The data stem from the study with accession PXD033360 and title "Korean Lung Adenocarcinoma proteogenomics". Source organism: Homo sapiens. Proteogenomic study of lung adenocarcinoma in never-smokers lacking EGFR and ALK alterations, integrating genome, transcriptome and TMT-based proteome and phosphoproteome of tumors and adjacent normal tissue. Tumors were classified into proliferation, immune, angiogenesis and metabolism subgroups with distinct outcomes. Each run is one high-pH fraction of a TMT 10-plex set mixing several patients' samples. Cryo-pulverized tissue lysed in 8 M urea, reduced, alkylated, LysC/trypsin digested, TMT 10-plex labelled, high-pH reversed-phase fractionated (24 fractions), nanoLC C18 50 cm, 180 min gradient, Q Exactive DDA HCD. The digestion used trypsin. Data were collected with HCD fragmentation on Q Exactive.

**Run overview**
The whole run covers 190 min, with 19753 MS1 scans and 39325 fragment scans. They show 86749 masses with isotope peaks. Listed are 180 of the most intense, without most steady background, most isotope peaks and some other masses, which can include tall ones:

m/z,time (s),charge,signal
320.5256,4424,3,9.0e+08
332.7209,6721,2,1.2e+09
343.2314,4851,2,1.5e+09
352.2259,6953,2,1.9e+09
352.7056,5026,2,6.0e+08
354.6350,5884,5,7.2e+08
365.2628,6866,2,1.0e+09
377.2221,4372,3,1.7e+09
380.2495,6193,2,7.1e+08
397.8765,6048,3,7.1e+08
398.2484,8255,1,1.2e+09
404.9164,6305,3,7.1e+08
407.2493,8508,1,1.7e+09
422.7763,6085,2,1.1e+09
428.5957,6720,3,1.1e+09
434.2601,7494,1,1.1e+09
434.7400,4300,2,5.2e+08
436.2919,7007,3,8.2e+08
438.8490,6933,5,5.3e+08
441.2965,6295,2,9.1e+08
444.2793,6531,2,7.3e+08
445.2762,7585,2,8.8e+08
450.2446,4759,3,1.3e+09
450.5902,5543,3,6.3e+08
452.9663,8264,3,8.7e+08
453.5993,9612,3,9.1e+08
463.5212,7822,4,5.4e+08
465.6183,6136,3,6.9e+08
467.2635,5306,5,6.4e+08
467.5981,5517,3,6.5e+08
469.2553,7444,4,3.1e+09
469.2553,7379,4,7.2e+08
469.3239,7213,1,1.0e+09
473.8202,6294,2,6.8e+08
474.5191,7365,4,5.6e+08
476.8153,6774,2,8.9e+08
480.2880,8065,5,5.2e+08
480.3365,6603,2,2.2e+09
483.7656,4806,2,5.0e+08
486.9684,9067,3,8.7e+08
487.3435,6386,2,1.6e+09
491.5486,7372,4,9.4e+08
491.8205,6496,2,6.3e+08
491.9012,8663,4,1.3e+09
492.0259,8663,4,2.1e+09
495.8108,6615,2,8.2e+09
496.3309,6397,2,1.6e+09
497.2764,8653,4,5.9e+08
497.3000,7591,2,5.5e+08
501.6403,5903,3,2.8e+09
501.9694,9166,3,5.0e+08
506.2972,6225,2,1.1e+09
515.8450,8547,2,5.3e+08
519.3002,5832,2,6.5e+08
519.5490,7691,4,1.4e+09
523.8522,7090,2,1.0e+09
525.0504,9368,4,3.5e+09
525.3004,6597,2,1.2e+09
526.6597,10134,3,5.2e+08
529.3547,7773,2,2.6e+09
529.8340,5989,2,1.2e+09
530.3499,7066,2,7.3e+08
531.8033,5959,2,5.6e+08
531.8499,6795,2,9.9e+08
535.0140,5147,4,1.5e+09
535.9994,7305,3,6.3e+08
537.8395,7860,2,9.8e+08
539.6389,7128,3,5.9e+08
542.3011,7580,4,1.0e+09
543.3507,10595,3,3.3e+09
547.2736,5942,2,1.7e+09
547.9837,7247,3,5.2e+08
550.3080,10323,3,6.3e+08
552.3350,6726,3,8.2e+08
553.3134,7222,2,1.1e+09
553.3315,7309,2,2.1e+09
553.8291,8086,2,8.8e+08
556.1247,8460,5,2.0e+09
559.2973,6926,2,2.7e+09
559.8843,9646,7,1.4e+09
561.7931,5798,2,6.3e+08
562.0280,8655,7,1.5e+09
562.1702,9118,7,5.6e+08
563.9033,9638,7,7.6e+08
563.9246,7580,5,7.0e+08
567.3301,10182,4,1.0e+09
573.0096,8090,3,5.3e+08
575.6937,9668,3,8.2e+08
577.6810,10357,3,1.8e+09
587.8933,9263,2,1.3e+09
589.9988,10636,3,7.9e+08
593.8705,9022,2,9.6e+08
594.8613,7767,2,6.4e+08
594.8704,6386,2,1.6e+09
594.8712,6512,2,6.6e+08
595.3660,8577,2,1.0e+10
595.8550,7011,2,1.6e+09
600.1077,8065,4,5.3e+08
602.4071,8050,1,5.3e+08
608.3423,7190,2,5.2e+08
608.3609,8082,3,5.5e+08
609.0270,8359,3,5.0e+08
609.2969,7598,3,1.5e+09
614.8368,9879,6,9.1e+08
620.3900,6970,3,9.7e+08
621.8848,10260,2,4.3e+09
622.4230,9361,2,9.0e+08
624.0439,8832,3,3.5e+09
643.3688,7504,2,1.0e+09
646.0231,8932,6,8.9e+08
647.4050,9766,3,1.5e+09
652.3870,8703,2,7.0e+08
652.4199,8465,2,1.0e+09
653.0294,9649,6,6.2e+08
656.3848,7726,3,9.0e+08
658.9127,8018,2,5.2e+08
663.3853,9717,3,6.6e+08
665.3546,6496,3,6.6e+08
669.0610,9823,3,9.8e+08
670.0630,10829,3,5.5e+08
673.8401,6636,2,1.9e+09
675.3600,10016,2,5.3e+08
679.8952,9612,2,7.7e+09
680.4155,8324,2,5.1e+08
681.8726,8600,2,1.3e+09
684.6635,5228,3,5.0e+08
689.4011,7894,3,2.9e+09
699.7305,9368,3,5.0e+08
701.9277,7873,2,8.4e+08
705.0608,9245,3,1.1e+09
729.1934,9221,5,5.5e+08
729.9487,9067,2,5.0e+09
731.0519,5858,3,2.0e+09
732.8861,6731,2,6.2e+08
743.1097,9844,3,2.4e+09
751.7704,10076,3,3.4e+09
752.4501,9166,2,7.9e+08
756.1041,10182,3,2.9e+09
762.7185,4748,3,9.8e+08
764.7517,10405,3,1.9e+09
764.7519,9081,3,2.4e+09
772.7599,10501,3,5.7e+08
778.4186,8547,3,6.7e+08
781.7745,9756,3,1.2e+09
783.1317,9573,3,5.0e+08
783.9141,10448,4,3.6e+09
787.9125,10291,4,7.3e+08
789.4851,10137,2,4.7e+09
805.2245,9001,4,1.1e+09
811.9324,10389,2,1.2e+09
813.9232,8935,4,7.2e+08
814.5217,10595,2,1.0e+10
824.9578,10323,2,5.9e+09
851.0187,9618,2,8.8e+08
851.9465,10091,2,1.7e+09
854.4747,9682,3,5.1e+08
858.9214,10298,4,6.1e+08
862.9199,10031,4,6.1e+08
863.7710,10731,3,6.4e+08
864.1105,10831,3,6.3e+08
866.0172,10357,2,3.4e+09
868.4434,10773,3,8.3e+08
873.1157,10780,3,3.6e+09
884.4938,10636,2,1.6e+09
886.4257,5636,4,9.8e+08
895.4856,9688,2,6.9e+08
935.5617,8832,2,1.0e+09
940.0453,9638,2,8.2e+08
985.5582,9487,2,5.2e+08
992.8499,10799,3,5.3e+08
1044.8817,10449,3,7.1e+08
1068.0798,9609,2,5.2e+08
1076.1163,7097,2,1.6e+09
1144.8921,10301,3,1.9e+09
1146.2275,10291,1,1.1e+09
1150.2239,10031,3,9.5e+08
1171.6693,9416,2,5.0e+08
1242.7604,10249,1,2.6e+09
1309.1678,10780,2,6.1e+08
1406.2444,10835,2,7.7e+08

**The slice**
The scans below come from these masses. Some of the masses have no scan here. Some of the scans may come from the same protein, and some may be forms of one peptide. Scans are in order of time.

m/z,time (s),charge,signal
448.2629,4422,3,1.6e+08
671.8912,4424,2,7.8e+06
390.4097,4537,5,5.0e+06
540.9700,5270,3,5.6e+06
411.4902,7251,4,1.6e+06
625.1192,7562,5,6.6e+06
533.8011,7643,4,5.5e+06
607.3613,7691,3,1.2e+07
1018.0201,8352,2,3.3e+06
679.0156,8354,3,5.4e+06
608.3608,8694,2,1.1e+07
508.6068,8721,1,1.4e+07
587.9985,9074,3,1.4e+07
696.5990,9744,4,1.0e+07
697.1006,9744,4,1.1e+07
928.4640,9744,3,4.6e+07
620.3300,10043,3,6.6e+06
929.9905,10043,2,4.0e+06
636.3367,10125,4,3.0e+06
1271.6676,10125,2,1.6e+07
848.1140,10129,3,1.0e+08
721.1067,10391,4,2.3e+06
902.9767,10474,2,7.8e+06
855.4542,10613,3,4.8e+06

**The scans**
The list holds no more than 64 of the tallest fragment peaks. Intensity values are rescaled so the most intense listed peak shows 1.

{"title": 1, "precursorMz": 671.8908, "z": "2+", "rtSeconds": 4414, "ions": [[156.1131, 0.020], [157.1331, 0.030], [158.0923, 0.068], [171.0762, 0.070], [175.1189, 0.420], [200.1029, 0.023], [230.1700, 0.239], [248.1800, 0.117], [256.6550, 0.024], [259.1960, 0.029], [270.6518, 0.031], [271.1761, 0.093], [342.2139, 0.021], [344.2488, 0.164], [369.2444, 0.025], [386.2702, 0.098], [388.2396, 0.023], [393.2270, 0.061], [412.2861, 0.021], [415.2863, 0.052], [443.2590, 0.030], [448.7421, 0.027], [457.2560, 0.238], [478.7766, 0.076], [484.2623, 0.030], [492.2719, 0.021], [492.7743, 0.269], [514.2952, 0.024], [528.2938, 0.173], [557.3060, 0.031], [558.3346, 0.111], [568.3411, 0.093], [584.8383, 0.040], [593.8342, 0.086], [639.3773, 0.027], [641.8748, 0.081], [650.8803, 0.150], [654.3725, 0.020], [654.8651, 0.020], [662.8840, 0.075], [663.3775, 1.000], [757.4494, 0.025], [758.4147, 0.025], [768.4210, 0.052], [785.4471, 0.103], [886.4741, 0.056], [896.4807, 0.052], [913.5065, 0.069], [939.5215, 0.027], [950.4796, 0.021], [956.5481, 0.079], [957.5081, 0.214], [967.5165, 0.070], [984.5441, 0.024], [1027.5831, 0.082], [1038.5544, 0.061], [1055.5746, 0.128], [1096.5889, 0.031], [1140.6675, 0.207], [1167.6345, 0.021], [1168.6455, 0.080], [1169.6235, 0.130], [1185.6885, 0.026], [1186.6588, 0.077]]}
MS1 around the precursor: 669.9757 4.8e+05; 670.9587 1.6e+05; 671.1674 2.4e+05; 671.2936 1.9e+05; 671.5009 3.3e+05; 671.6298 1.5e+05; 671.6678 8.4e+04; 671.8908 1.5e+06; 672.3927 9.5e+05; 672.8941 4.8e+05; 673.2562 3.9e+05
Ranked matches:
- [TMT6plex]-RAQAEQAALR (prob. 0.99)
Assignments:
* 158.0923 = y(1)-NH3
* 175.1189 = y(1)
* 200.1029 = internal-AQ
* 230.1700 = intact tag
* 271.1761 = y(2)-NH3
* 342.2139 = y(3)-NH3
* 386.2702 = b(1)
* 393.2270 = b(5)(2+)
* 448.7421 = b(6)-NH3(2+)
* 457.2560 = b(6)(2+)
* 484.2623 = b(7)-NH3(2+)
* 492.7743 = b(7)(2+)
* 528.2938 = b(8)(2+)
* 558.3346 = y(5)
* 568.3411 = b(3)-NH3
* 584.8383 = b(9)(2+)
* 639.3773 = b(4)-NH3
* 662.8840 = parent-H2O(2+)
* 663.3775 = parent-NH3(2+)
* 757.4494 = a(5)
* 758.4147 = y(7)
* 768.4210 = b(5)-NH3
* 785.4471 = b(5)
* 886.4741 = y(8)
* 896.4807 = b(6)-NH3
* 913.5065 = b(6)
* 956.5481 = a(7)
* 957.5081 = y(9)
* 967.5165 = b(7)-NH3
* 984.5441 = b(7)
* 1027.5831 = a(8)
* 1038.5544 = b(8)-NH3
* 1055.5746 = b(8)

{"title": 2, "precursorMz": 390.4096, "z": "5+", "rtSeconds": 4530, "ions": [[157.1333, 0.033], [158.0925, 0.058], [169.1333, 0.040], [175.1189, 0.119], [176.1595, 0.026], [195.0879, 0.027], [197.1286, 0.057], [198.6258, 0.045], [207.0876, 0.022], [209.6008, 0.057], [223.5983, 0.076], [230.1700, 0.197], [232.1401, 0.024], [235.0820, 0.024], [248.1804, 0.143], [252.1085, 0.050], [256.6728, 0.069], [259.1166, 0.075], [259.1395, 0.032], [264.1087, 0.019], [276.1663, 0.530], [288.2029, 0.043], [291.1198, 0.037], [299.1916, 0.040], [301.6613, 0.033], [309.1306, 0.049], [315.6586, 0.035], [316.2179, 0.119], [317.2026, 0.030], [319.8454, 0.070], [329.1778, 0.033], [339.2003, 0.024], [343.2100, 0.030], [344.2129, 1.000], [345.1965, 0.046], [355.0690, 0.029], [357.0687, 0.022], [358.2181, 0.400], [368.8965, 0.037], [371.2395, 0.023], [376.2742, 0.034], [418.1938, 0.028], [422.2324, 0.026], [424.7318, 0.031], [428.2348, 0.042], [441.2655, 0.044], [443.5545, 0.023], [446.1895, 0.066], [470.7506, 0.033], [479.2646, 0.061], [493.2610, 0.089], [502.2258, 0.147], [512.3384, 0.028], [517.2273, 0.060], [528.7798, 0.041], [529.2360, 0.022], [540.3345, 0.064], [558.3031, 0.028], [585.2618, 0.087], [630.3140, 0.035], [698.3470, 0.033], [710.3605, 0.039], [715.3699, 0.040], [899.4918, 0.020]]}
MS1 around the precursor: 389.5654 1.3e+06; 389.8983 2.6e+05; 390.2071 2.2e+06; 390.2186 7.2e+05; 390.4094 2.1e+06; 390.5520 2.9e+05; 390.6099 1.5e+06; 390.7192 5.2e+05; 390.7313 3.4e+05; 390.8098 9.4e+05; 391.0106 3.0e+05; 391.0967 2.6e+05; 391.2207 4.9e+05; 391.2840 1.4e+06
Ranked matches:
- [TMT6plex]-NPVHNGHALLM[Oxidation]QDTR (prob. 0.90)
Assignments:
* 158.0925 = y(1)-NH3
* 169.1333 = internal-PV-CO
* 175.1189 = y(1)
* 195.0879 = internal-GH
* 197.1286 = internal-PV
* 230.1700 = intact tag
* 252.1085 = internal-HN
* 259.1395 = y(2)-NH3
* 276.1663 = y(2)
* 309.1306 = internal-HNG
* 316.2179 = a(1)
* 329.1778 = b(7)(3+)
* 339.2003 = b(4)(2+)
* 344.2129 = b(1)
* 424.7318 = b(6)(2+)
* 441.2655 = b(2)
* 446.1895 = internal-HNGH
* 493.2610 = b(7)(2+)
* 502.2258 = y(4)-NH3
* 512.3384 = a(3)
* 528.7798 = b(8)(2+)
* 540.3345 = b(3)
* 715.3699 = y(6)-CH4SO
* 899.4918 = y(8)-CH4SO

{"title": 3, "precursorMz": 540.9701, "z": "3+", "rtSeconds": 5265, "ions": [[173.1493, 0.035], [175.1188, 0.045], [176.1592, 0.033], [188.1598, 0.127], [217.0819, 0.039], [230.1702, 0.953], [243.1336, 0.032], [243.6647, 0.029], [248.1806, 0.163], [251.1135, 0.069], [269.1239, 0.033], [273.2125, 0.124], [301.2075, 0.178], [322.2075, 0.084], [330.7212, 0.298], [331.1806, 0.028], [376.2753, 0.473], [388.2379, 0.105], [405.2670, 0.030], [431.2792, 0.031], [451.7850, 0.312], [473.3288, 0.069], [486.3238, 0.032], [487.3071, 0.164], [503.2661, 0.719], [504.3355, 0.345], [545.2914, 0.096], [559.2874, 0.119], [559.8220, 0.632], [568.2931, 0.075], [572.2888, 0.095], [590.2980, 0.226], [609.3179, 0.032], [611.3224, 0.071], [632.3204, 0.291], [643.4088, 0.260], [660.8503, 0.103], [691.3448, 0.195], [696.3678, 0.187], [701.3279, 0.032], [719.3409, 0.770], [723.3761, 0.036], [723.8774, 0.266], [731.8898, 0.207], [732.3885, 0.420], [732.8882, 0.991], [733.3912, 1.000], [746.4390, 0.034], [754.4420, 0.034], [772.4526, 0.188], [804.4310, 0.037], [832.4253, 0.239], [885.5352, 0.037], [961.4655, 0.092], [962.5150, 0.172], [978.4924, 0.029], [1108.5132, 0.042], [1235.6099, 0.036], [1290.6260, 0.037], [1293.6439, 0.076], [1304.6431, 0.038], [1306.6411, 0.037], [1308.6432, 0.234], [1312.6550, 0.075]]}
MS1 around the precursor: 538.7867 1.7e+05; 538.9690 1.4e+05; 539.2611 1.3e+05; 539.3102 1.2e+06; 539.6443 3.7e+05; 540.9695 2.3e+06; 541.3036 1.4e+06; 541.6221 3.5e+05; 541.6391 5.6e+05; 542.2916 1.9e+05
Ranked matches:
- [TMT6plex]-ASDSELERQK[TMT6plex] (prob. 0.99)
Assignments:
* 217.0819 = internal-SE
* 230.1702 = intact tag
* 243.1336 = internal-EL
* 273.2125 = a(1)
* 301.2075 = b(1)
* 322.2075 = y(3)-NH3(2+)
* 330.7212 = y(3)(2+)
* 376.2753 = y(1)
* 388.2379 = b(2)
* 451.7850 = y(5)(2+)
* 486.3238 = y(2)-H2O
* 487.3071 = y(2)-NH3
* 503.2661 = b(3)
* 504.3355 = y(2)
* 559.2874 = b(8)(2+)
* 559.8220 = y(7)(2+)
* 572.2888 = b(4)-H2O
* 590.2980 = b(4)
* 643.4088 = y(3)-NH3
* 660.8503 = y(9)(2+)
* 691.3448 = a(5)
* 701.3279 = b(5)-H2O
* 719.3409 = b(5)
* 772.4526 = y(4)-NH3
* 804.4310 = a(6)
* 832.4253 = b(6)
* 885.5352 = y(5)-NH3
* 961.4655 = b(7)

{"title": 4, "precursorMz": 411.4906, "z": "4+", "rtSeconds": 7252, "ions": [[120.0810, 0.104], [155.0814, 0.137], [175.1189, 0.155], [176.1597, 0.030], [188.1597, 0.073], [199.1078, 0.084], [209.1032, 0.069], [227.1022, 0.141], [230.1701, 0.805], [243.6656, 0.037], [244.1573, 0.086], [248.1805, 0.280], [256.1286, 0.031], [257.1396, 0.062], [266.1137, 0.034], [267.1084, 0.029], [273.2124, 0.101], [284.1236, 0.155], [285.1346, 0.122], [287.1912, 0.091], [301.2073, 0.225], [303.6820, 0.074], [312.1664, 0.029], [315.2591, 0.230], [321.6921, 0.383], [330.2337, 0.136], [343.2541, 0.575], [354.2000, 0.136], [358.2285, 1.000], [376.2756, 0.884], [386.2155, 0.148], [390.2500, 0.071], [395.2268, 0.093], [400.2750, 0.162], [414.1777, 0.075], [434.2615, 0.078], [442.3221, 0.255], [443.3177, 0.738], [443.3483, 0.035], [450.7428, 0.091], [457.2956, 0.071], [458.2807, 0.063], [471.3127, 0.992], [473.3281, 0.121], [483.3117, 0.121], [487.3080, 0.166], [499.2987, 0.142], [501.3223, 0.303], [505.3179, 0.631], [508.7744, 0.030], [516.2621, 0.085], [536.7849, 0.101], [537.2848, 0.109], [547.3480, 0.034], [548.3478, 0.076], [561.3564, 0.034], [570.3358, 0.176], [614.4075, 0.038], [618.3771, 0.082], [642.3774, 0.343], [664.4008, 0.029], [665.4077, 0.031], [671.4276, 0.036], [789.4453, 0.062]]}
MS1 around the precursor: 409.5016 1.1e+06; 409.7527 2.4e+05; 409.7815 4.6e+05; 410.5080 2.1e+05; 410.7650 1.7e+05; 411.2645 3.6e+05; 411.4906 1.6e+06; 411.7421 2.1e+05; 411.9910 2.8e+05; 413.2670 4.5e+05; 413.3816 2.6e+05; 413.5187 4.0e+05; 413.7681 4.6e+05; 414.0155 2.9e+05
Ranked matches:
- [TMT6plex]-AGLVGPEFHEK[TMT6plex] at M+1 (prob. 0.99)
Assignments:
* 120.0810 = imm F
* 155.0814 = internal-GP
* 199.1078 = internal-PE-CO
* 227.1022 = internal-PE
* 230.1701 = intact tag
* 244.1573 = y(2)-H2O(2+)
* 257.1396 = internal-FH-CO
* 266.1137 = internal-GPE-H2O
* 267.1084 = internal-HE
* 273.2124 = a(1)
* 284.1236 = internal-GPE
* 285.1346 = internal-FH
* 301.2073 = b(1)
* 321.6921 = y(3)(2+)
* 330.2337 = a(2)
* 358.2285 = b(2)
* 376.2756 = y(1)
* 395.2268 = y(4)(2+)
* 414.1777 = internal-EFH
* 443.3177 = a(3)
* 450.7428 = y(5)-H2O(2+)
* 471.3127 = b(3)
* 487.3080 = y(2)-H2O
* 505.3179 = y(2)
* 536.7849 = y(7)(2+)
* 537.2848 = y(7)(2+)+i
* 642.3774 = y(3)
* 789.4453 = y(4)

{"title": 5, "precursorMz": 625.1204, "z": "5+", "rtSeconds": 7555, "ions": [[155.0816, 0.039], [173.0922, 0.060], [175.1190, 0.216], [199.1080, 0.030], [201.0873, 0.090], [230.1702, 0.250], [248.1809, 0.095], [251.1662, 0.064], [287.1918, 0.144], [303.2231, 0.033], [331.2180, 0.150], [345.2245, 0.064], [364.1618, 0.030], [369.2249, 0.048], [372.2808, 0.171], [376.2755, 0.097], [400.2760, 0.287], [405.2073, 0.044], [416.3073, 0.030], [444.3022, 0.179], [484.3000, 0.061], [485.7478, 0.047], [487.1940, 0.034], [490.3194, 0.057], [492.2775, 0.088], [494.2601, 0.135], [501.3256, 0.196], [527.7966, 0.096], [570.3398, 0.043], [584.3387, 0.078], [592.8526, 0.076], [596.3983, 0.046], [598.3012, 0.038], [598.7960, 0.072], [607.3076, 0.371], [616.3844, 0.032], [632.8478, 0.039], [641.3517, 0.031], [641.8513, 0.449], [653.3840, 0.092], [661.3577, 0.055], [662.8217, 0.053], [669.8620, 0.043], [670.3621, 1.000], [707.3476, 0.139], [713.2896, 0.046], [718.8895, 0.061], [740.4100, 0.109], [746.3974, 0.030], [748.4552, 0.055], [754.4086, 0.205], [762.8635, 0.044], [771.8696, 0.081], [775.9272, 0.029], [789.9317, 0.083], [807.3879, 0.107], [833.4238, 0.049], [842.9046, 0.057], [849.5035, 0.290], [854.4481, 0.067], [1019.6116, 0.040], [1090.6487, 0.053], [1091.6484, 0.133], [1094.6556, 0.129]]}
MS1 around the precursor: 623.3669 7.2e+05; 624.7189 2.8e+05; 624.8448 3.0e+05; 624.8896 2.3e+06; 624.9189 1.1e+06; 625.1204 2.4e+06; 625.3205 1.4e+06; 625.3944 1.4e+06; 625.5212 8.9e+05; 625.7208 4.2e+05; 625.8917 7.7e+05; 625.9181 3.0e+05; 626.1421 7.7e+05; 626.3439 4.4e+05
Ranked matches:
- [TMT6plex]-TLPNGRDALDGPAAEAEPEHSFDGLRR at M+1 (prob. 0.98)
Assignments:
* 155.0816 = internal-GP
* 173.0922 = internal-AE-CO
* 175.1190 = y(1)
* 201.0873 = internal-AE
* 230.1702 = intact tag
* 251.1662 = y(4)(2+)
* 303.2231 = a(1)
* 331.2180 = b(1)
* 364.1618 = internal-PEH
* 405.2073 = y(10)(3+)
* 416.3073 = a(2)
* 444.3022 = b(2)
* 484.3000 = y(4)-NH3
* 485.7478 = y(8)-NH3(2+)
* 487.1940 = internal-HSFD
* 492.2775 = b(7)(2+)
* 494.2601 = y(8)(2+)
* 501.3256 = y(4)
* 527.7966 = b(8)(2+)
* 584.3387 = b(9)(2+)
* 598.3012 = y(10)-H2O(2+)
* 598.7960 = y(10)-NH3(2+)
* 607.3076 = y(10)(2+)
* 632.8478 = b(10)-H2O(2+)
* 641.8513 = b(10)(2+)
* 661.3577 = b(11)-H2O(2+)
* 662.8217 = y(11)-H2O(2+)
* 670.3621 = b(11)(2+)
* 707.3476 = y(12)(2+)
* 713.2896 = internal-PEHSFD
* 718.8895 = b(12)(2+)
* 746.3974 = y(6)-NH3
* 754.4086 = b(13)(2+)
* 762.8635 = y(13)-H2O(2+)
* 771.8696 = y(13)(2+)
* 789.9317 = b(14)(2+)
* 807.3879 = y(14)(2+)
* 833.4238 = y(7)-NH3
* 842.9046 = y(15)(2+)
* 854.4481 = b(15)(2+)

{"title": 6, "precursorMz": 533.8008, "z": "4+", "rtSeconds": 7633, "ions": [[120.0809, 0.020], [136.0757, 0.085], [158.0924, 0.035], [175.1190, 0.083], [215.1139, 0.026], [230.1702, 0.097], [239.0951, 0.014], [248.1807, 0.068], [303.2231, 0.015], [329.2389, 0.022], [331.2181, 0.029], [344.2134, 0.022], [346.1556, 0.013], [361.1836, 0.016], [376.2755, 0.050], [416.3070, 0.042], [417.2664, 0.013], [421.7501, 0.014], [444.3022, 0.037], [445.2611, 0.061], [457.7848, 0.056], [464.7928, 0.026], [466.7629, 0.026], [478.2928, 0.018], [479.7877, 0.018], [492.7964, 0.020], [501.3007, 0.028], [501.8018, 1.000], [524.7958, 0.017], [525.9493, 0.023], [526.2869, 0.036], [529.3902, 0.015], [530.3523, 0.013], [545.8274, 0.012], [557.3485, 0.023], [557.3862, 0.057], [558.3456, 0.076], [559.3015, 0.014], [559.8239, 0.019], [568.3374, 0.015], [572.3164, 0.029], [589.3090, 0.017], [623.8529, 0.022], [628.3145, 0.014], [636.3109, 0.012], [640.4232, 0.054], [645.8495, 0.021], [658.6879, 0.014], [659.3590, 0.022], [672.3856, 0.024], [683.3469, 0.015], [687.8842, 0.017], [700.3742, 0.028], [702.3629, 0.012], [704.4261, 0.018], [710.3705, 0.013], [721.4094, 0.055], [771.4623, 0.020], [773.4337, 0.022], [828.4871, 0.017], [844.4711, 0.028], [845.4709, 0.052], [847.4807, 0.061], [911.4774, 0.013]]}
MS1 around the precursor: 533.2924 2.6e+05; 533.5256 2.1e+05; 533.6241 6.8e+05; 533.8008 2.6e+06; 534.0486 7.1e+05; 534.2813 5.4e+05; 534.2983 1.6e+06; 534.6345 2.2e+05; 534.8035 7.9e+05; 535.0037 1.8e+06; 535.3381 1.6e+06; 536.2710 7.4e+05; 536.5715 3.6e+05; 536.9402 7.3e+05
Ranked matches:
- [TMT6plex]-VIDRELYQQLQRGER (prob. 0.99)
Assignments:
* 136.0757 = imm Y
* 158.0924 = y(1)-NH3
* 175.1190 = y(1)
* 230.1702 = intact tag
* 329.2389 = b(1)
* 361.1836 = y(3)
* 421.7501 = b(5)(2+)
* 478.2928 = b(6)(2+)
* 525.9493 = y(12)(3+)
* 526.2869 = y(12)(3+)+i
* 557.3485 = b(3)
* 559.8239 = b(7)(2+)
* 589.3090 = y(9)(2+)
* 623.8529 = b(8)(2+)
* 628.3145 = y(5)-NH3
* 645.8495 = y(10)(2+)
* 687.8842 = b(9)(2+)
* 710.3705 = y(11)(2+)

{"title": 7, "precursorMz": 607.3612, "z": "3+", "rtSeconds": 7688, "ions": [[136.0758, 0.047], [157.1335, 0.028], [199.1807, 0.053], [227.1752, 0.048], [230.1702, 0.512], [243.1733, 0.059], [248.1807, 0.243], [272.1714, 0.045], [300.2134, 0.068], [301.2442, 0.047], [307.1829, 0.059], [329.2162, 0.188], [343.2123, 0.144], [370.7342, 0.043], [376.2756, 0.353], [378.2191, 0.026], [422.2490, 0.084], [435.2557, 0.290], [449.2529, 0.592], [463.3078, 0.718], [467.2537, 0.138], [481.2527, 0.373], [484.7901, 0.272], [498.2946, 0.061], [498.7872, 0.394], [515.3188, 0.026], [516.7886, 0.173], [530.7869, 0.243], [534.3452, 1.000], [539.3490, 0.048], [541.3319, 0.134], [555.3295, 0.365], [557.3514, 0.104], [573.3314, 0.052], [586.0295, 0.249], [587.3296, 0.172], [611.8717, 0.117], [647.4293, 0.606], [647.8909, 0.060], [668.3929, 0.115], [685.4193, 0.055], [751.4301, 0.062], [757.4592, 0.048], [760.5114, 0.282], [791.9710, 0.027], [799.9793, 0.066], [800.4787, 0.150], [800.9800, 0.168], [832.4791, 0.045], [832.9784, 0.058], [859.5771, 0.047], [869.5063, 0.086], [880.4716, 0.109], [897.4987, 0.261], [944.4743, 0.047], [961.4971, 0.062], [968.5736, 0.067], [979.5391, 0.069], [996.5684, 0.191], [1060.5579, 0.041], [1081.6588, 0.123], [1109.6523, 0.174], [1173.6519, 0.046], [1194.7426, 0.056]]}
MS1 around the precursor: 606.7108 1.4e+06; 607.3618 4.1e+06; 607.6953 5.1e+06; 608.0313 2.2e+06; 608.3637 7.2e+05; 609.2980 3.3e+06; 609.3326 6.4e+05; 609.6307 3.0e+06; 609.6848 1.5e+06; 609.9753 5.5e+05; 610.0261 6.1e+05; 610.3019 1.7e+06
Ranked matches:
- [TMT6plex]-VRAEM[Oxidation]EVLLASK[TMT6plex] (prob. 0.99)
Assignments:
* 199.1807 = internal-LL-CO
* 227.1752 = internal-LL
* 230.1702 = intact tag
* 243.1733 = b(2)(2+)
* 301.2442 = a(1)
* 343.2123 = b(4)(2+)
* 376.2756 = y(1)
* 463.3078 = y(2)
* 481.2527 = b(6)(2+)
* 530.7869 = b(7)(2+)
* 534.3452 = y(3)
* 539.3490 = b(3)-NH3
* 586.0295 = parent-CH4SO(3+)
* 587.3296 = b(8)(2+)
* 647.4293 = y(4)
* 668.3929 = b(4)-NH3
* 685.4193 = b(4)
* 760.5114 = y(5)
* 859.5771 = y(6)
* 897.4987 = b(6)-CH4SO
* 944.4743 = b(6)-NH3
* 961.4971 = b(6)
* 996.5684 = b(7)-CH4SO
* 1060.5579 = b(7)
* 1109.6523 = b(8)-CH4SO
* 1173.6519 = b(8)

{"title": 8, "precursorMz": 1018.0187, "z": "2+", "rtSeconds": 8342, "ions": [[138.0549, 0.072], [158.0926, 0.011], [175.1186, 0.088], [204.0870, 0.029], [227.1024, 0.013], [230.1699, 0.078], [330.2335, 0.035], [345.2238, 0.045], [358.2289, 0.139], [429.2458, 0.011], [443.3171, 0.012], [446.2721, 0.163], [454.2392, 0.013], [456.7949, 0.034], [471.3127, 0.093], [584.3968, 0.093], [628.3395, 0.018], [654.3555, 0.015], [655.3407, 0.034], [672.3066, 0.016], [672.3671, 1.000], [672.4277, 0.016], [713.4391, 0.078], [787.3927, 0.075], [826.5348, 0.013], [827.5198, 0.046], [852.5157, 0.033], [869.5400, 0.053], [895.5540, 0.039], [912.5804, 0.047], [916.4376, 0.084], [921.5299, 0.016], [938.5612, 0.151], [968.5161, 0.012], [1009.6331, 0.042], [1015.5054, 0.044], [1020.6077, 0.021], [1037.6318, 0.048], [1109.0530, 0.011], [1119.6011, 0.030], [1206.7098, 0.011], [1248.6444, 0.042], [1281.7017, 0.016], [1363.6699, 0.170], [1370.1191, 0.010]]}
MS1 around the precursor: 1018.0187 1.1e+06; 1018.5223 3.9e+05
Ranked matches:
- [TMT6plex]-QLLERC[Trioxidation]VEDPETGLR (prob. 0.90)
Assignments:
* 158.0926 = y(1)-NH3
* 175.1186 = y(1)
* 227.1024 = internal-PE
* 230.1699 = intact tag
* 330.2335 = a(1)
* 345.2238 = y(3)
* 358.2289 = b(1)
* 429.2458 = y(4)-NH3
* 443.3171 = a(2)
* 446.2721 = y(4)
* 471.3127 = b(2)
* 584.3968 = b(3)
* 654.3555 = y(6)-H2O
* 655.3407 = y(6)-NH3
* 672.3671 = y(6)
* 713.4391 = b(4)
* 787.3927 = y(7)
* 852.5157 = b(5)-NH3
* 869.5400 = b(5)
* 916.4376 = y(8)
* 1015.5054 = y(9)
* 1119.6011 = b(7)
* 1248.6444 = b(8)
* 1363.6699 = b(9)

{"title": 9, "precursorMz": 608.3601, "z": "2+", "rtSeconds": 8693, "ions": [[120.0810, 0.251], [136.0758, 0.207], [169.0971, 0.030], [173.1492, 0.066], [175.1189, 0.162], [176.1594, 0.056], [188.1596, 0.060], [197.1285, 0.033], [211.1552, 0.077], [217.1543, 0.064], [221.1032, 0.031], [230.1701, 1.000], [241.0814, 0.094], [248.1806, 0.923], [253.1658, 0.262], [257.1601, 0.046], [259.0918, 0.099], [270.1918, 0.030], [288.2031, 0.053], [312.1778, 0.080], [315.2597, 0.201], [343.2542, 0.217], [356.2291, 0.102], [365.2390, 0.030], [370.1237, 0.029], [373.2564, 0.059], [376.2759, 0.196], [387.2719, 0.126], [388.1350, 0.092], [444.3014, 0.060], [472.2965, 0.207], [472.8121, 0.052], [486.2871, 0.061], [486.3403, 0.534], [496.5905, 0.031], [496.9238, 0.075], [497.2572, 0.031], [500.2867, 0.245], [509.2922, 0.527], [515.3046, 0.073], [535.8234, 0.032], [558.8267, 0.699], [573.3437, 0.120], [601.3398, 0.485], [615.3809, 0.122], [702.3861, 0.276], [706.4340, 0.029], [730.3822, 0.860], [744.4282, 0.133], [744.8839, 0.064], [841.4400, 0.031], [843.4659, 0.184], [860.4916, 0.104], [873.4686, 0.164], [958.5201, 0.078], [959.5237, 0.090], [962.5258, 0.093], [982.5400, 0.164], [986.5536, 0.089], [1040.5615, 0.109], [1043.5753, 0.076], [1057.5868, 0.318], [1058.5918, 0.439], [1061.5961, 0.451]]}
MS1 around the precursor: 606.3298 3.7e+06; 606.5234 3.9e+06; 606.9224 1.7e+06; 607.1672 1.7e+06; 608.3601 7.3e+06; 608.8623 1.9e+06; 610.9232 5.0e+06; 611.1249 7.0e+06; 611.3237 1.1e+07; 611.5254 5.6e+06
Ranked matches:
- [TMT6plex]-IEEEIRVV (prob. 0.99)
Assignments:
* 217.1543 = y(2)
* 230.1701 = intact tag
* 315.2597 = a(1)
* 343.2542 = b(1)
* 356.2291 = y(3)-NH3
* 370.1237 = internal-EEE-H2O
* 373.2564 = y(3)
* 388.1350 = internal-EEE
* 444.3014 = a(2)
* 472.2965 = b(2)
* 486.3403 = y(4)
* 500.2867 = b(6)(2+)
* 573.3437 = a(3)
* 601.3398 = b(3)
* 615.3809 = y(5)
* 702.3861 = a(4)
* 730.3822 = b(4)
* 744.4282 = y(6)
* 843.4659 = b(5)
* 873.4686 = y(7)
* 982.5400 = b(6)-NH3

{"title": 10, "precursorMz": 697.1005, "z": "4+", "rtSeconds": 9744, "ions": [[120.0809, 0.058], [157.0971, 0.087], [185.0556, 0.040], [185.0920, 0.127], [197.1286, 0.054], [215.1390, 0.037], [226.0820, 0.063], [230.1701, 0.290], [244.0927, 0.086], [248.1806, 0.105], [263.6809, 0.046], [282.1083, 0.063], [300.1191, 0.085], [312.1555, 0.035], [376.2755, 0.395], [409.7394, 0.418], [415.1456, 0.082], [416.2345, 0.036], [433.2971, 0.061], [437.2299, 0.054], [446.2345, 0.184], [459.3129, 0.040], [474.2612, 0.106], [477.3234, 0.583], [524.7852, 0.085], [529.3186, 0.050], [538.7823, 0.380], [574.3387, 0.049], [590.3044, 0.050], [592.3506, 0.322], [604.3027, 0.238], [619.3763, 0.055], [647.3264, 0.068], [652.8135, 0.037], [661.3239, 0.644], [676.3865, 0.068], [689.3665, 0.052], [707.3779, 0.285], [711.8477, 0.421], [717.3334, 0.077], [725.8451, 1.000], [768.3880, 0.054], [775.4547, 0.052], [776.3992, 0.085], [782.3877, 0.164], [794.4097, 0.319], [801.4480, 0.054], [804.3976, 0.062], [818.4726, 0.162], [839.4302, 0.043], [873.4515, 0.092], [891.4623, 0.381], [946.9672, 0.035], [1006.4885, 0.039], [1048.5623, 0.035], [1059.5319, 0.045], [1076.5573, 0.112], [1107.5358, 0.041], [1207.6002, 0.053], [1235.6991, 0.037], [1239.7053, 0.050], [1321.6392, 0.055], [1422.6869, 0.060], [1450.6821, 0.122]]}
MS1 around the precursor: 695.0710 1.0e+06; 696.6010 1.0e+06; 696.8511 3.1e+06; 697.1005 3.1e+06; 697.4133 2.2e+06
Ranked matches:
- [TMT6plex]-RGLFDEEMNEILTDPSDDTK[TMT6plex] at M+2 (prob. 0.99)
Assignments:
* 120.0809 = imm F
* 157.0971 = internal-PS-CO
* 185.0920 = internal-PS
* 197.1286 = internal-LT-H2O
* 215.1390 = internal-LT
* 226.0820 = internal-NE-H2O
* 230.1701 = intact tag
* 244.0927 = internal-NE
* 282.1083 = internal-DPS-H2O
* 300.1191 = internal-DPS
* 376.2755 = y(1)
* 409.7394 = b(5)(2+)
* 415.1456 = internal-DPSD
* 437.2299 = y(6)-H2O(2+)
* 446.2345 = y(6)(2+)
* 459.3129 = y(2)-H2O
* 474.2612 = b(6)(2+)
* 477.3234 = y(2)
* 538.7823 = b(7)(2+)
* 574.3387 = y(3)-H2O
* 592.3506 = y(3)
* 604.3027 = b(8)(2+)
* 652.8135 = b(9)-NH3(2+)
* 661.3239 = b(9)(2+)
* 689.3665 = y(4)-H2O
* 707.3779 = y(4)
* 717.3334 = b(10)-NH3(2+)
* 725.8451 = b(10)(2+)
* 776.3992 = y(5)-H2O
* 782.3877 = b(11)(2+)
* 794.4097 = y(5)
* 801.4480 = b(5)-NH3
* 818.4726 = b(5)
* 873.4515 = y(6)-H2O
* 891.4623 = y(6)
* 946.9672 = b(14)(2+)
* 1006.4885 = y(7)
* 1048.5623 = a(7)
* 1059.5319 = b(7)-NH3
* 1076.5573 = b(7)
* 1107.5358 = y(8)
* 1207.6002 = b(8)
* 1321.6392 = b(9)
* 1422.6869 = a(10)
* 1450.6821 = b(10)

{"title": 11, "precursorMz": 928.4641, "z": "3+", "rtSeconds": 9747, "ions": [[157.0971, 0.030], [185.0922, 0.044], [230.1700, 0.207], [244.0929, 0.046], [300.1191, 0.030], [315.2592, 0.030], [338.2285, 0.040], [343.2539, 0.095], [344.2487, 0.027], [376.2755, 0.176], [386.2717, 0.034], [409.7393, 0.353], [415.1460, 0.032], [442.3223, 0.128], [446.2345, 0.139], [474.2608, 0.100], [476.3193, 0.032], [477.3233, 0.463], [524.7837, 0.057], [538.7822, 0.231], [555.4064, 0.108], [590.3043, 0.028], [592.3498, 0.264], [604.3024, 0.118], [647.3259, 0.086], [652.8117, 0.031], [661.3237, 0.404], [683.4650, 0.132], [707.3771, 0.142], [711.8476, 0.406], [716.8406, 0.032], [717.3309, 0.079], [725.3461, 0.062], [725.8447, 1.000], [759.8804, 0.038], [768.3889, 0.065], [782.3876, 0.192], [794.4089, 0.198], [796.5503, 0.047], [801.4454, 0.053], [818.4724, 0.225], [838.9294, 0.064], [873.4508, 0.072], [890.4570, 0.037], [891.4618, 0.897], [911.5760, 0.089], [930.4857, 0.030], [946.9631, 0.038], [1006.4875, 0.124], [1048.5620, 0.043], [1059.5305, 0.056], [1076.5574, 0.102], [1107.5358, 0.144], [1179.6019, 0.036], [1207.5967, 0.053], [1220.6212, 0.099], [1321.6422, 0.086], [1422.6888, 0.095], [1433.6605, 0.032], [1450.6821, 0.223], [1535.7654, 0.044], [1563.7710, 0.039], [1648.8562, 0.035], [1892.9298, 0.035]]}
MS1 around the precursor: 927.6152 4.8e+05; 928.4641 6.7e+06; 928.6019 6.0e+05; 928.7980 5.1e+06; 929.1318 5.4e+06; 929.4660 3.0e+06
Ranked matches:
- [TMT6plex]-RGLFDEEMNEILTDPSDDTK[TMT6plex] (prob. 0.99)
Assignments:
* 157.0971 = internal-PS-CO
* 185.0922 = internal-PS
* 230.1700 = intact tag
* 244.0929 = internal-NE
* 300.1191 = internal-DPS
* 376.2755 = y(1)
* 386.2717 = b(1)
* 409.7393 = b(5)(2+)
* 415.1460 = internal-DPSD
* 446.2345 = y(6)(2+)
* 474.2608 = b(6)(2+)
* 477.3233 = y(2)
* 538.7822 = b(7)(2+)
* 592.3498 = y(3)
* 604.3024 = b(8)(2+)
* 652.8117 = b(9)-NH3(2+)
* 661.3237 = b(9)(2+)
* 707.3771 = y(4)
* 716.8406 = b(10)-H2O(2+)
* 717.3309 = b(10)-NH3(2+)
* 725.8447 = b(10)(2+)
* 782.3876 = b(11)(2+)
* 794.4089 = y(5)
* 801.4454 = b(5)-NH3
* 818.4724 = b(5)
* 838.9294 = b(12)(2+)
* 873.4508 = y(6)-H2O
* 891.4618 = y(6)
* 930.4857 = b(6)-NH3
* 946.9631 = b(14)(2+)
* 1006.4875 = y(7)
* 1048.5620 = a(7)
* 1059.5305 = b(7)-NH3
* 1076.5574 = b(7)
* 1107.5358 = y(8)
* 1179.6019 = a(8)
* 1207.5967 = b(8)
* 1220.6212 = y(9)
* 1321.6422 = b(9)
* 1422.6888 = a(10)
* 1433.6605 = b(10)-NH3
* 1450.6821 = b(10)
* 1535.7654 = a(11)
* 1563.7710 = b(11)
* 1892.9298 = b(14)

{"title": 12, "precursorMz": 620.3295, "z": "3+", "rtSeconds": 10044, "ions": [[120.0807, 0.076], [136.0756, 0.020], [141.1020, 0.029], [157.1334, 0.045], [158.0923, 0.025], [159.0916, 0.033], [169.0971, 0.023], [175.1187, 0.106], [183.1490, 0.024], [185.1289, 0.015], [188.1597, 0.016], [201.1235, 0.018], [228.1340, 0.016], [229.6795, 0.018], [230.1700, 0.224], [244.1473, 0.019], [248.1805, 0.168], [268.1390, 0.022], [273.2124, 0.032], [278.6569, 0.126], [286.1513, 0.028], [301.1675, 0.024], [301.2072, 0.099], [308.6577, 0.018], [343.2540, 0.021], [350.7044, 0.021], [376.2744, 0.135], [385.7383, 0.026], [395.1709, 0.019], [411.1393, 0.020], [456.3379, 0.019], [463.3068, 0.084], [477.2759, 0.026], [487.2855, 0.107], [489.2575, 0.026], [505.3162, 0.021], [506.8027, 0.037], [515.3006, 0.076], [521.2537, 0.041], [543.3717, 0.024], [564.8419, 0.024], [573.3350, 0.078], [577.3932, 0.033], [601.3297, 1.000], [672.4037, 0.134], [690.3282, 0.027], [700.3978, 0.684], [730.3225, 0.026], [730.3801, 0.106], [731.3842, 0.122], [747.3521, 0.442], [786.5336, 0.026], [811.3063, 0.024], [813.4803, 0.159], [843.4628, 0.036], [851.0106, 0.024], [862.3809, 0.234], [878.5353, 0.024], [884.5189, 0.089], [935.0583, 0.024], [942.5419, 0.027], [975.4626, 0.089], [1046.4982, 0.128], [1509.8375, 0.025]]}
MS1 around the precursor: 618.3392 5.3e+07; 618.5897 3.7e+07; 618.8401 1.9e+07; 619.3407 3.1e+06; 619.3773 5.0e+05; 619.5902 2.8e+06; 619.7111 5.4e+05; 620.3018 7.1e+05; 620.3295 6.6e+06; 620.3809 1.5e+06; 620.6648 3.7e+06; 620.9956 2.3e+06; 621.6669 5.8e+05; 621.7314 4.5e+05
Ranked matches:
- [TMT6plex]-AWNVLALDGSNWQR (prob. 0.99)
Assignments:
* 157.1334 = internal-LA-CO
* 158.0923 = y(1)-NH3
* 159.0916 = imm W
* 175.1187 = y(1)
* 185.1289 = internal-LA
* 230.1700 = intact tag
* 273.2124 = a(1)
* 286.1513 = y(2)-NH3
* 301.2072 = b(1)
* 487.2855 = b(2)
* 489.2575 = y(3)
* 573.3350 = a(3)
* 601.3297 = b(3)
* 672.4037 = a(4)
* 690.3282 = y(5)
* 700.3978 = b(4)
* 730.3225 = y(6)-NH3
* 747.3521 = y(6)
* 813.4803 = b(5)
* 862.3809 = y(7)
* 884.5189 = b(6)
* 975.4626 = y(8)
* 1046.4982 = y(9)

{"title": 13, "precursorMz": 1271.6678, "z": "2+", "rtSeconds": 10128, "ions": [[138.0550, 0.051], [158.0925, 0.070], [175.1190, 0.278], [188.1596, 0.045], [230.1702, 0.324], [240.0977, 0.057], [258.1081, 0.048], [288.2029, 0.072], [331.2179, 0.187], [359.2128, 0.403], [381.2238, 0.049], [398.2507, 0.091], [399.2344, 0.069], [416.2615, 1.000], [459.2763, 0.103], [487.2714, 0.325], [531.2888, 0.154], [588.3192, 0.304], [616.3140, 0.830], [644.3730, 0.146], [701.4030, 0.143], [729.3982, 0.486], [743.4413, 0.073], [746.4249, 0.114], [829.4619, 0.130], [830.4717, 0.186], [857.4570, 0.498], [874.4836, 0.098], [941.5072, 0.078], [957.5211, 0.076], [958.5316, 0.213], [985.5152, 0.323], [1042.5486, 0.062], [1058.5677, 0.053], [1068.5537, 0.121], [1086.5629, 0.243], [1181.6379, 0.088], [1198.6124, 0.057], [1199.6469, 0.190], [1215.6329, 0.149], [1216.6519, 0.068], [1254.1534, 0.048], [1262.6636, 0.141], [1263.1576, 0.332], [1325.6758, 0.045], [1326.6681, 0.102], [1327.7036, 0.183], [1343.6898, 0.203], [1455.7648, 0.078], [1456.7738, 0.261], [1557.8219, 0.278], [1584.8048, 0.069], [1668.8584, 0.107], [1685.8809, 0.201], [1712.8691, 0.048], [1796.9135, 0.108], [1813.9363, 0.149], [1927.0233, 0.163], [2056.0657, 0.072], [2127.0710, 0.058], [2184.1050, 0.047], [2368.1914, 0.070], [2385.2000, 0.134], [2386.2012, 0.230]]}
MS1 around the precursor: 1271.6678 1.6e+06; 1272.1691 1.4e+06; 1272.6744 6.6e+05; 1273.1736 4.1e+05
Ranked matches:
- [TMT6plex]-EQELQQTLQQEQSVLDQLR (prob. 0.99)
Assignments:
* 158.0925 = y(1)-NH3
* 175.1190 = y(1)
* 230.1702 = intact tag
* 240.0977 = internal-QE-H2O
* 258.1081 = internal-QE
* 288.2029 = y(2)
* 331.2179 = a(1)
* 359.2128 = b(1)
* 398.2507 = y(3)-H2O
* 399.2344 = y(3)-NH3
* 416.2615 = y(3)
* 459.2763 = a(2)
* 487.2714 = b(2)
* 531.2888 = y(4)
* 588.3192 = a(3)
* 616.3140 = b(3)
* 644.3730 = y(5)
* 701.4030 = a(4)
* 729.3982 = b(4)
* 743.4413 = y(6)
* 829.4619 = a(5)
* 830.4717 = y(7)
* 857.4570 = b(5)
* 941.5072 = y(8)-NH3
* 957.5211 = a(6)
* 958.5316 = y(8)
* 985.5152 = b(6)
* 1058.5677 = a(7)
* 1068.5537 = b(7)-H2O
* 1086.5629 = b(7)
* 1181.6379 = b(8)-H2O
* 1198.6124 = y(10)-NH3
* 1199.6469 = b(8)
* 1215.6329 = y(10)
* 1262.6636 = parent-H2O(2+)
* 1263.1576 = parent-NH3(2+)
* 1325.6758 = y(11)-H2O
* 1326.6681 = y(11)-NH3
* 1327.7036 = b(9)
* 1343.6898 = y(11)
* 1455.7648 = b(10)
* 1456.7738 = y(12)
* 1557.8219 = y(13)
* 1584.8048 = b(11)
* 1668.8584 = y(14)-NH3
* 1685.8809 = y(14)
* 1712.8691 = b(12)
* 1796.9135 = y(15)-NH3
* 1813.9363 = y(15)
* 1927.0233 = y(16)
* 2056.0657 = y(17)
* 2127.0710 = b(16)

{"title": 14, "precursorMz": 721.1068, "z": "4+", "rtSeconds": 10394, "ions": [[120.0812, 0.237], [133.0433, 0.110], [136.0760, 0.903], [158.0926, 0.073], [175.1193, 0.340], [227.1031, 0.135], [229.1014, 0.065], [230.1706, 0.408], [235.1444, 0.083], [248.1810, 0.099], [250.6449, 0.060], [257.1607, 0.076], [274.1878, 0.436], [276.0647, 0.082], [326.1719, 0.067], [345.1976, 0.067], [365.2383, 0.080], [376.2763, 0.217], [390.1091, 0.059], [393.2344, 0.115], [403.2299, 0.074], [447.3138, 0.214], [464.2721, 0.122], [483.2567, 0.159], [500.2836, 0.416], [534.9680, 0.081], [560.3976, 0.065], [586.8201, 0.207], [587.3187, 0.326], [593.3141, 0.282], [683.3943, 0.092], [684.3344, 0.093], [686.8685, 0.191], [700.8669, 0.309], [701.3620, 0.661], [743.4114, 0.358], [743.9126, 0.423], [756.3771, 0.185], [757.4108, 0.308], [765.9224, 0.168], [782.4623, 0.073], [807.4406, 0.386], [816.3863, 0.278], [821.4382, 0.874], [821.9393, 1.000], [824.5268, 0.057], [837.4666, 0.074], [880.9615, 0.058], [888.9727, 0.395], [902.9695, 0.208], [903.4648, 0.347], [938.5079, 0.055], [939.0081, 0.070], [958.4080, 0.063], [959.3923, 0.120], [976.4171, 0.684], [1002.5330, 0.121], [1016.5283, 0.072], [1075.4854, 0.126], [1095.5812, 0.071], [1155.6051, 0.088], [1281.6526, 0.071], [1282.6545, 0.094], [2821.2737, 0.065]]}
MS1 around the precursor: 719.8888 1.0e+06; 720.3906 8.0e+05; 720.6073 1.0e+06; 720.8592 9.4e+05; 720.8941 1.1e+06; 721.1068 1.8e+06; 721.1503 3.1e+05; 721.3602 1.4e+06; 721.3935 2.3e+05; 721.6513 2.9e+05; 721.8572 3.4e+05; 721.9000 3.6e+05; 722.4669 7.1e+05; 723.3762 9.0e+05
Ranked matches:
- [TMT6plex]-YAEYFLRPMLQYVC[Carbamidomethyl]DNSPEVR at M+2 (prob. 0.99)
Assignments:
* 120.0812 = imm F
* 133.0433 = imm C(cam)
* 136.0760 = imm Y
* 158.0926 = y(1)-NH3
* 175.1193 = y(1)
* 227.1031 = internal-PE
* 229.1014 = internal-PM
* 230.1706 = intact tag
* 250.6449 = y(4)(2+)
* 257.1607 = y(2)-NH3
* 274.1878 = y(2)
* 276.0647 = internal-C[Carbamidomethyl]D
* 326.1719 = internal-PEV
* 365.2383 = a(1)
* 390.1091 = internal-C[Carbamidomethyl]DN
* 393.2344 = b(1)
* 403.2299 = y(3)
* 464.2721 = b(2)
* 483.2567 = y(4)-NH3
* 500.2836 = y(4)
* 586.8201 = b(7)(2+)
* 587.3187 = y(5)
* 593.3141 = b(3)
* 684.3344 = y(6)-NH3
* 700.8669 = b(9)(2+)
* 701.3620 = y(6)
* 756.3771 = b(4)
* 757.4108 = b(10)(2+)
* 816.3863 = y(7)
* 821.4382 = b(11)(2+)
* 821.9393 = b(11)(2+)+i
* 902.9695 = b(12)(2+)
* 903.4648 = b(12)(2+)+i
* 958.4080 = y(8)-H2O
* 959.3923 = y(8)-NH3
* 976.4171 = y(8)
* 1016.5283 = b(6)
* 1075.4854 = y(9)
* 1155.6051 = b(7)-NH3

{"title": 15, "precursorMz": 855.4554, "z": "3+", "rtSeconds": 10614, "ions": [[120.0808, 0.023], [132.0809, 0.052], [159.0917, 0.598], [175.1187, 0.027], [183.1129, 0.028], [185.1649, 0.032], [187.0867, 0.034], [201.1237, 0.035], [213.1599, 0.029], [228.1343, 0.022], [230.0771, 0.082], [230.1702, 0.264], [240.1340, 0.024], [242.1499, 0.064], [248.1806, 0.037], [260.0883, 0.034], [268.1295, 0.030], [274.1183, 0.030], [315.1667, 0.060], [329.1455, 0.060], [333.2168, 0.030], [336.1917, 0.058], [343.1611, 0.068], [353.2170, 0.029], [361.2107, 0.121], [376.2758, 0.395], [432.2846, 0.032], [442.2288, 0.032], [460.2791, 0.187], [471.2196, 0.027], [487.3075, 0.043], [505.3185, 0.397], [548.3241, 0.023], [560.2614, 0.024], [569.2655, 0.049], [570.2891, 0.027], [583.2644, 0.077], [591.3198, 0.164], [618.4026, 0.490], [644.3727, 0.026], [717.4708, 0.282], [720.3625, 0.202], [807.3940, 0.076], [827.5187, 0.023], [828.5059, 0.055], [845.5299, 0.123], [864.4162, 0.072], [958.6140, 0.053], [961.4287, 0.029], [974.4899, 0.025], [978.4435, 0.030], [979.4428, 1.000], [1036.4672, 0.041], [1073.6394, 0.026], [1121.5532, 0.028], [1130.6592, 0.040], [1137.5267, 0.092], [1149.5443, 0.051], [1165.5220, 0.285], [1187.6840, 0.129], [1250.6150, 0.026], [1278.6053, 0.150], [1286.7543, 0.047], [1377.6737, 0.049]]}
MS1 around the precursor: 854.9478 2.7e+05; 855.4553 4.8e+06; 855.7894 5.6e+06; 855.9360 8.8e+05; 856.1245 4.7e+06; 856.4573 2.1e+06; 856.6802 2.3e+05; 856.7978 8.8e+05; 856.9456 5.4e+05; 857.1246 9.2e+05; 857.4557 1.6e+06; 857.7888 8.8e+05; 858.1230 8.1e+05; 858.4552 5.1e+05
Ranked matches:
- [TMT6plex]-MVMESGDWLVGGDLQVLEK[TMT6plex] (prob. 0.99)
Assignments:
* 159.0917 = imm W
* 185.1649 = internal-LV-CO
* 213.1599 = internal-LV
* 228.1343 = internal-QV
* 230.0771 = internal-GGD
* 230.1702 = intact tag
* 242.1499 = internal-LQ
* 260.0883 = internal-SGD
* 329.1455 = internal-VGGD
* 333.2168 = a(1)
* 343.1611 = internal-GGDL
* 361.2107 = b(1)
* 376.2758 = y(1)
* 432.2846 = a(2)
* 460.2791 = b(2)
* 487.3075 = y(2)-H2O
* 505.3185 = y(2)
* 591.3198 = b(3)
* 618.4026 = y(3)
* 717.4708 = y(4)
* 720.3625 = b(4)
* 807.3940 = b(5)
* 827.5187 = y(5)-H2O
* 828.5059 = y(5)-NH3
* 845.5299 = y(5)
* 864.4162 = b(6)
* 958.6140 = y(6)
* 961.4287 = b(7)-H2O
* 979.4428 = b(7)
* 1073.6394 = y(7)
* 1130.6592 = y(8)
* 1137.5267 = a(8)
* 1165.5220 = b(8)
* 1187.6840 = y(9)
* 1250.6150 = a(9)
* 1278.6053 = b(9)
* 1286.7543 = y(10)
* 1377.6737 = b(10)

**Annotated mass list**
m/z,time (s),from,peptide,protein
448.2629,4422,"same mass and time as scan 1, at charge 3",[TMT6plex]-RAQAEQAALR,PLEC
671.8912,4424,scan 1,[TMT6plex]-RAQAEQAALR,PLEC
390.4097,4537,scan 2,[TMT6plex]-NPVHNGHALLM[Oxidation]QDTR,PAPSS2
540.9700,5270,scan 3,[TMT6plex]-ASDSELERQK[TMT6plex],PLEC
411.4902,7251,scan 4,[TMT6plex]-AGLVGPEFHEK[TMT6plex] at M+1,PLEC
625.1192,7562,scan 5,[TMT6plex]-TLPNGRDALDGPAAEAEPEHSFDGLRR at M+1,PLEC
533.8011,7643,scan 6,[TMT6plex]-VIDRELYQQLQRGER,PLEC
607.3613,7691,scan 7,[TMT6plex]-VRAEM[Oxidation]EVLLASK[TMT6plex],PLEC
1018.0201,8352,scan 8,[TMT6plex]-QLLERC[Trioxidation]VEDPETGLR,PLEC
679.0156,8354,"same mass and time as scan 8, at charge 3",[TMT6plex]-QLLERC[Trioxidation]VEDPETGLR,PLEC
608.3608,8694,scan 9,[TMT6plex]-IEEEIRVV,PLEC
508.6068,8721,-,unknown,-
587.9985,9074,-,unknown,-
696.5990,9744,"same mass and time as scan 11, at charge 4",[TMT6plex]-RGLFDEEMNEILTDPSDDTK[TMT6plex],PLEC
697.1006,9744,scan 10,[TMT6plex]-RGLFDEEMNEILTDPSDDTK[TMT6plex] at M+2,PLEC
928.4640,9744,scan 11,[TMT6plex]-RGLFDEEMNEILTDPSDDTK[TMT6plex],PLEC
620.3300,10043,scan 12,[TMT6plex]-AWNVLALDGSNWQR,FBXL20
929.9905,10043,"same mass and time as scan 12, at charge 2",[TMT6plex]-AWNVLALDGSNWQR,FBXL20
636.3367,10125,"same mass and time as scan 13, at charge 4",[TMT6plex]-EQELQQTLQQEQSVLDQLR,PLEC
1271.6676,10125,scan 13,[TMT6plex]-EQELQQTLQQEQSVLDQLR,PLEC
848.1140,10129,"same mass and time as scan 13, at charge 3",[TMT6plex]-EQELQQTLQQEQSVLDQLR,PLEC
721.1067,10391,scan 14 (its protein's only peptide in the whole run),[TMT6plex]-YAEYFLRPMLQYVC[Carbamidomethyl]DNSPEVR at M+2,IPO5 (rests on one peptide)
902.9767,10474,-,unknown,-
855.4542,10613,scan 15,[TMT6plex]-MVMESGDWLVGGDLQVLEK[TMT6plex],PAPSS2

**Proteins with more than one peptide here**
- Scans 1, 3, 4, 5, 6, 7, 8, 9, 10, 11 and 13: 10 peptides of Plectin (PLEC, Q15149). These scans cover residues 1587-1594, 1897-1908, 2038-2047, 2199-2217, 2286-2295, 2762-2788, 3128-3142, 3221-3231, 3662-3676 and 4206-4225 of its 4684 residues.
- Scans 2 and 15: 2 peptides of Bifunctional 3'-phosphoadenosine 5'-phosphosulfate synthase 2 (PAPSS2, O95340). These scans cover residues 358-376 and 412-426 of its 614 residues.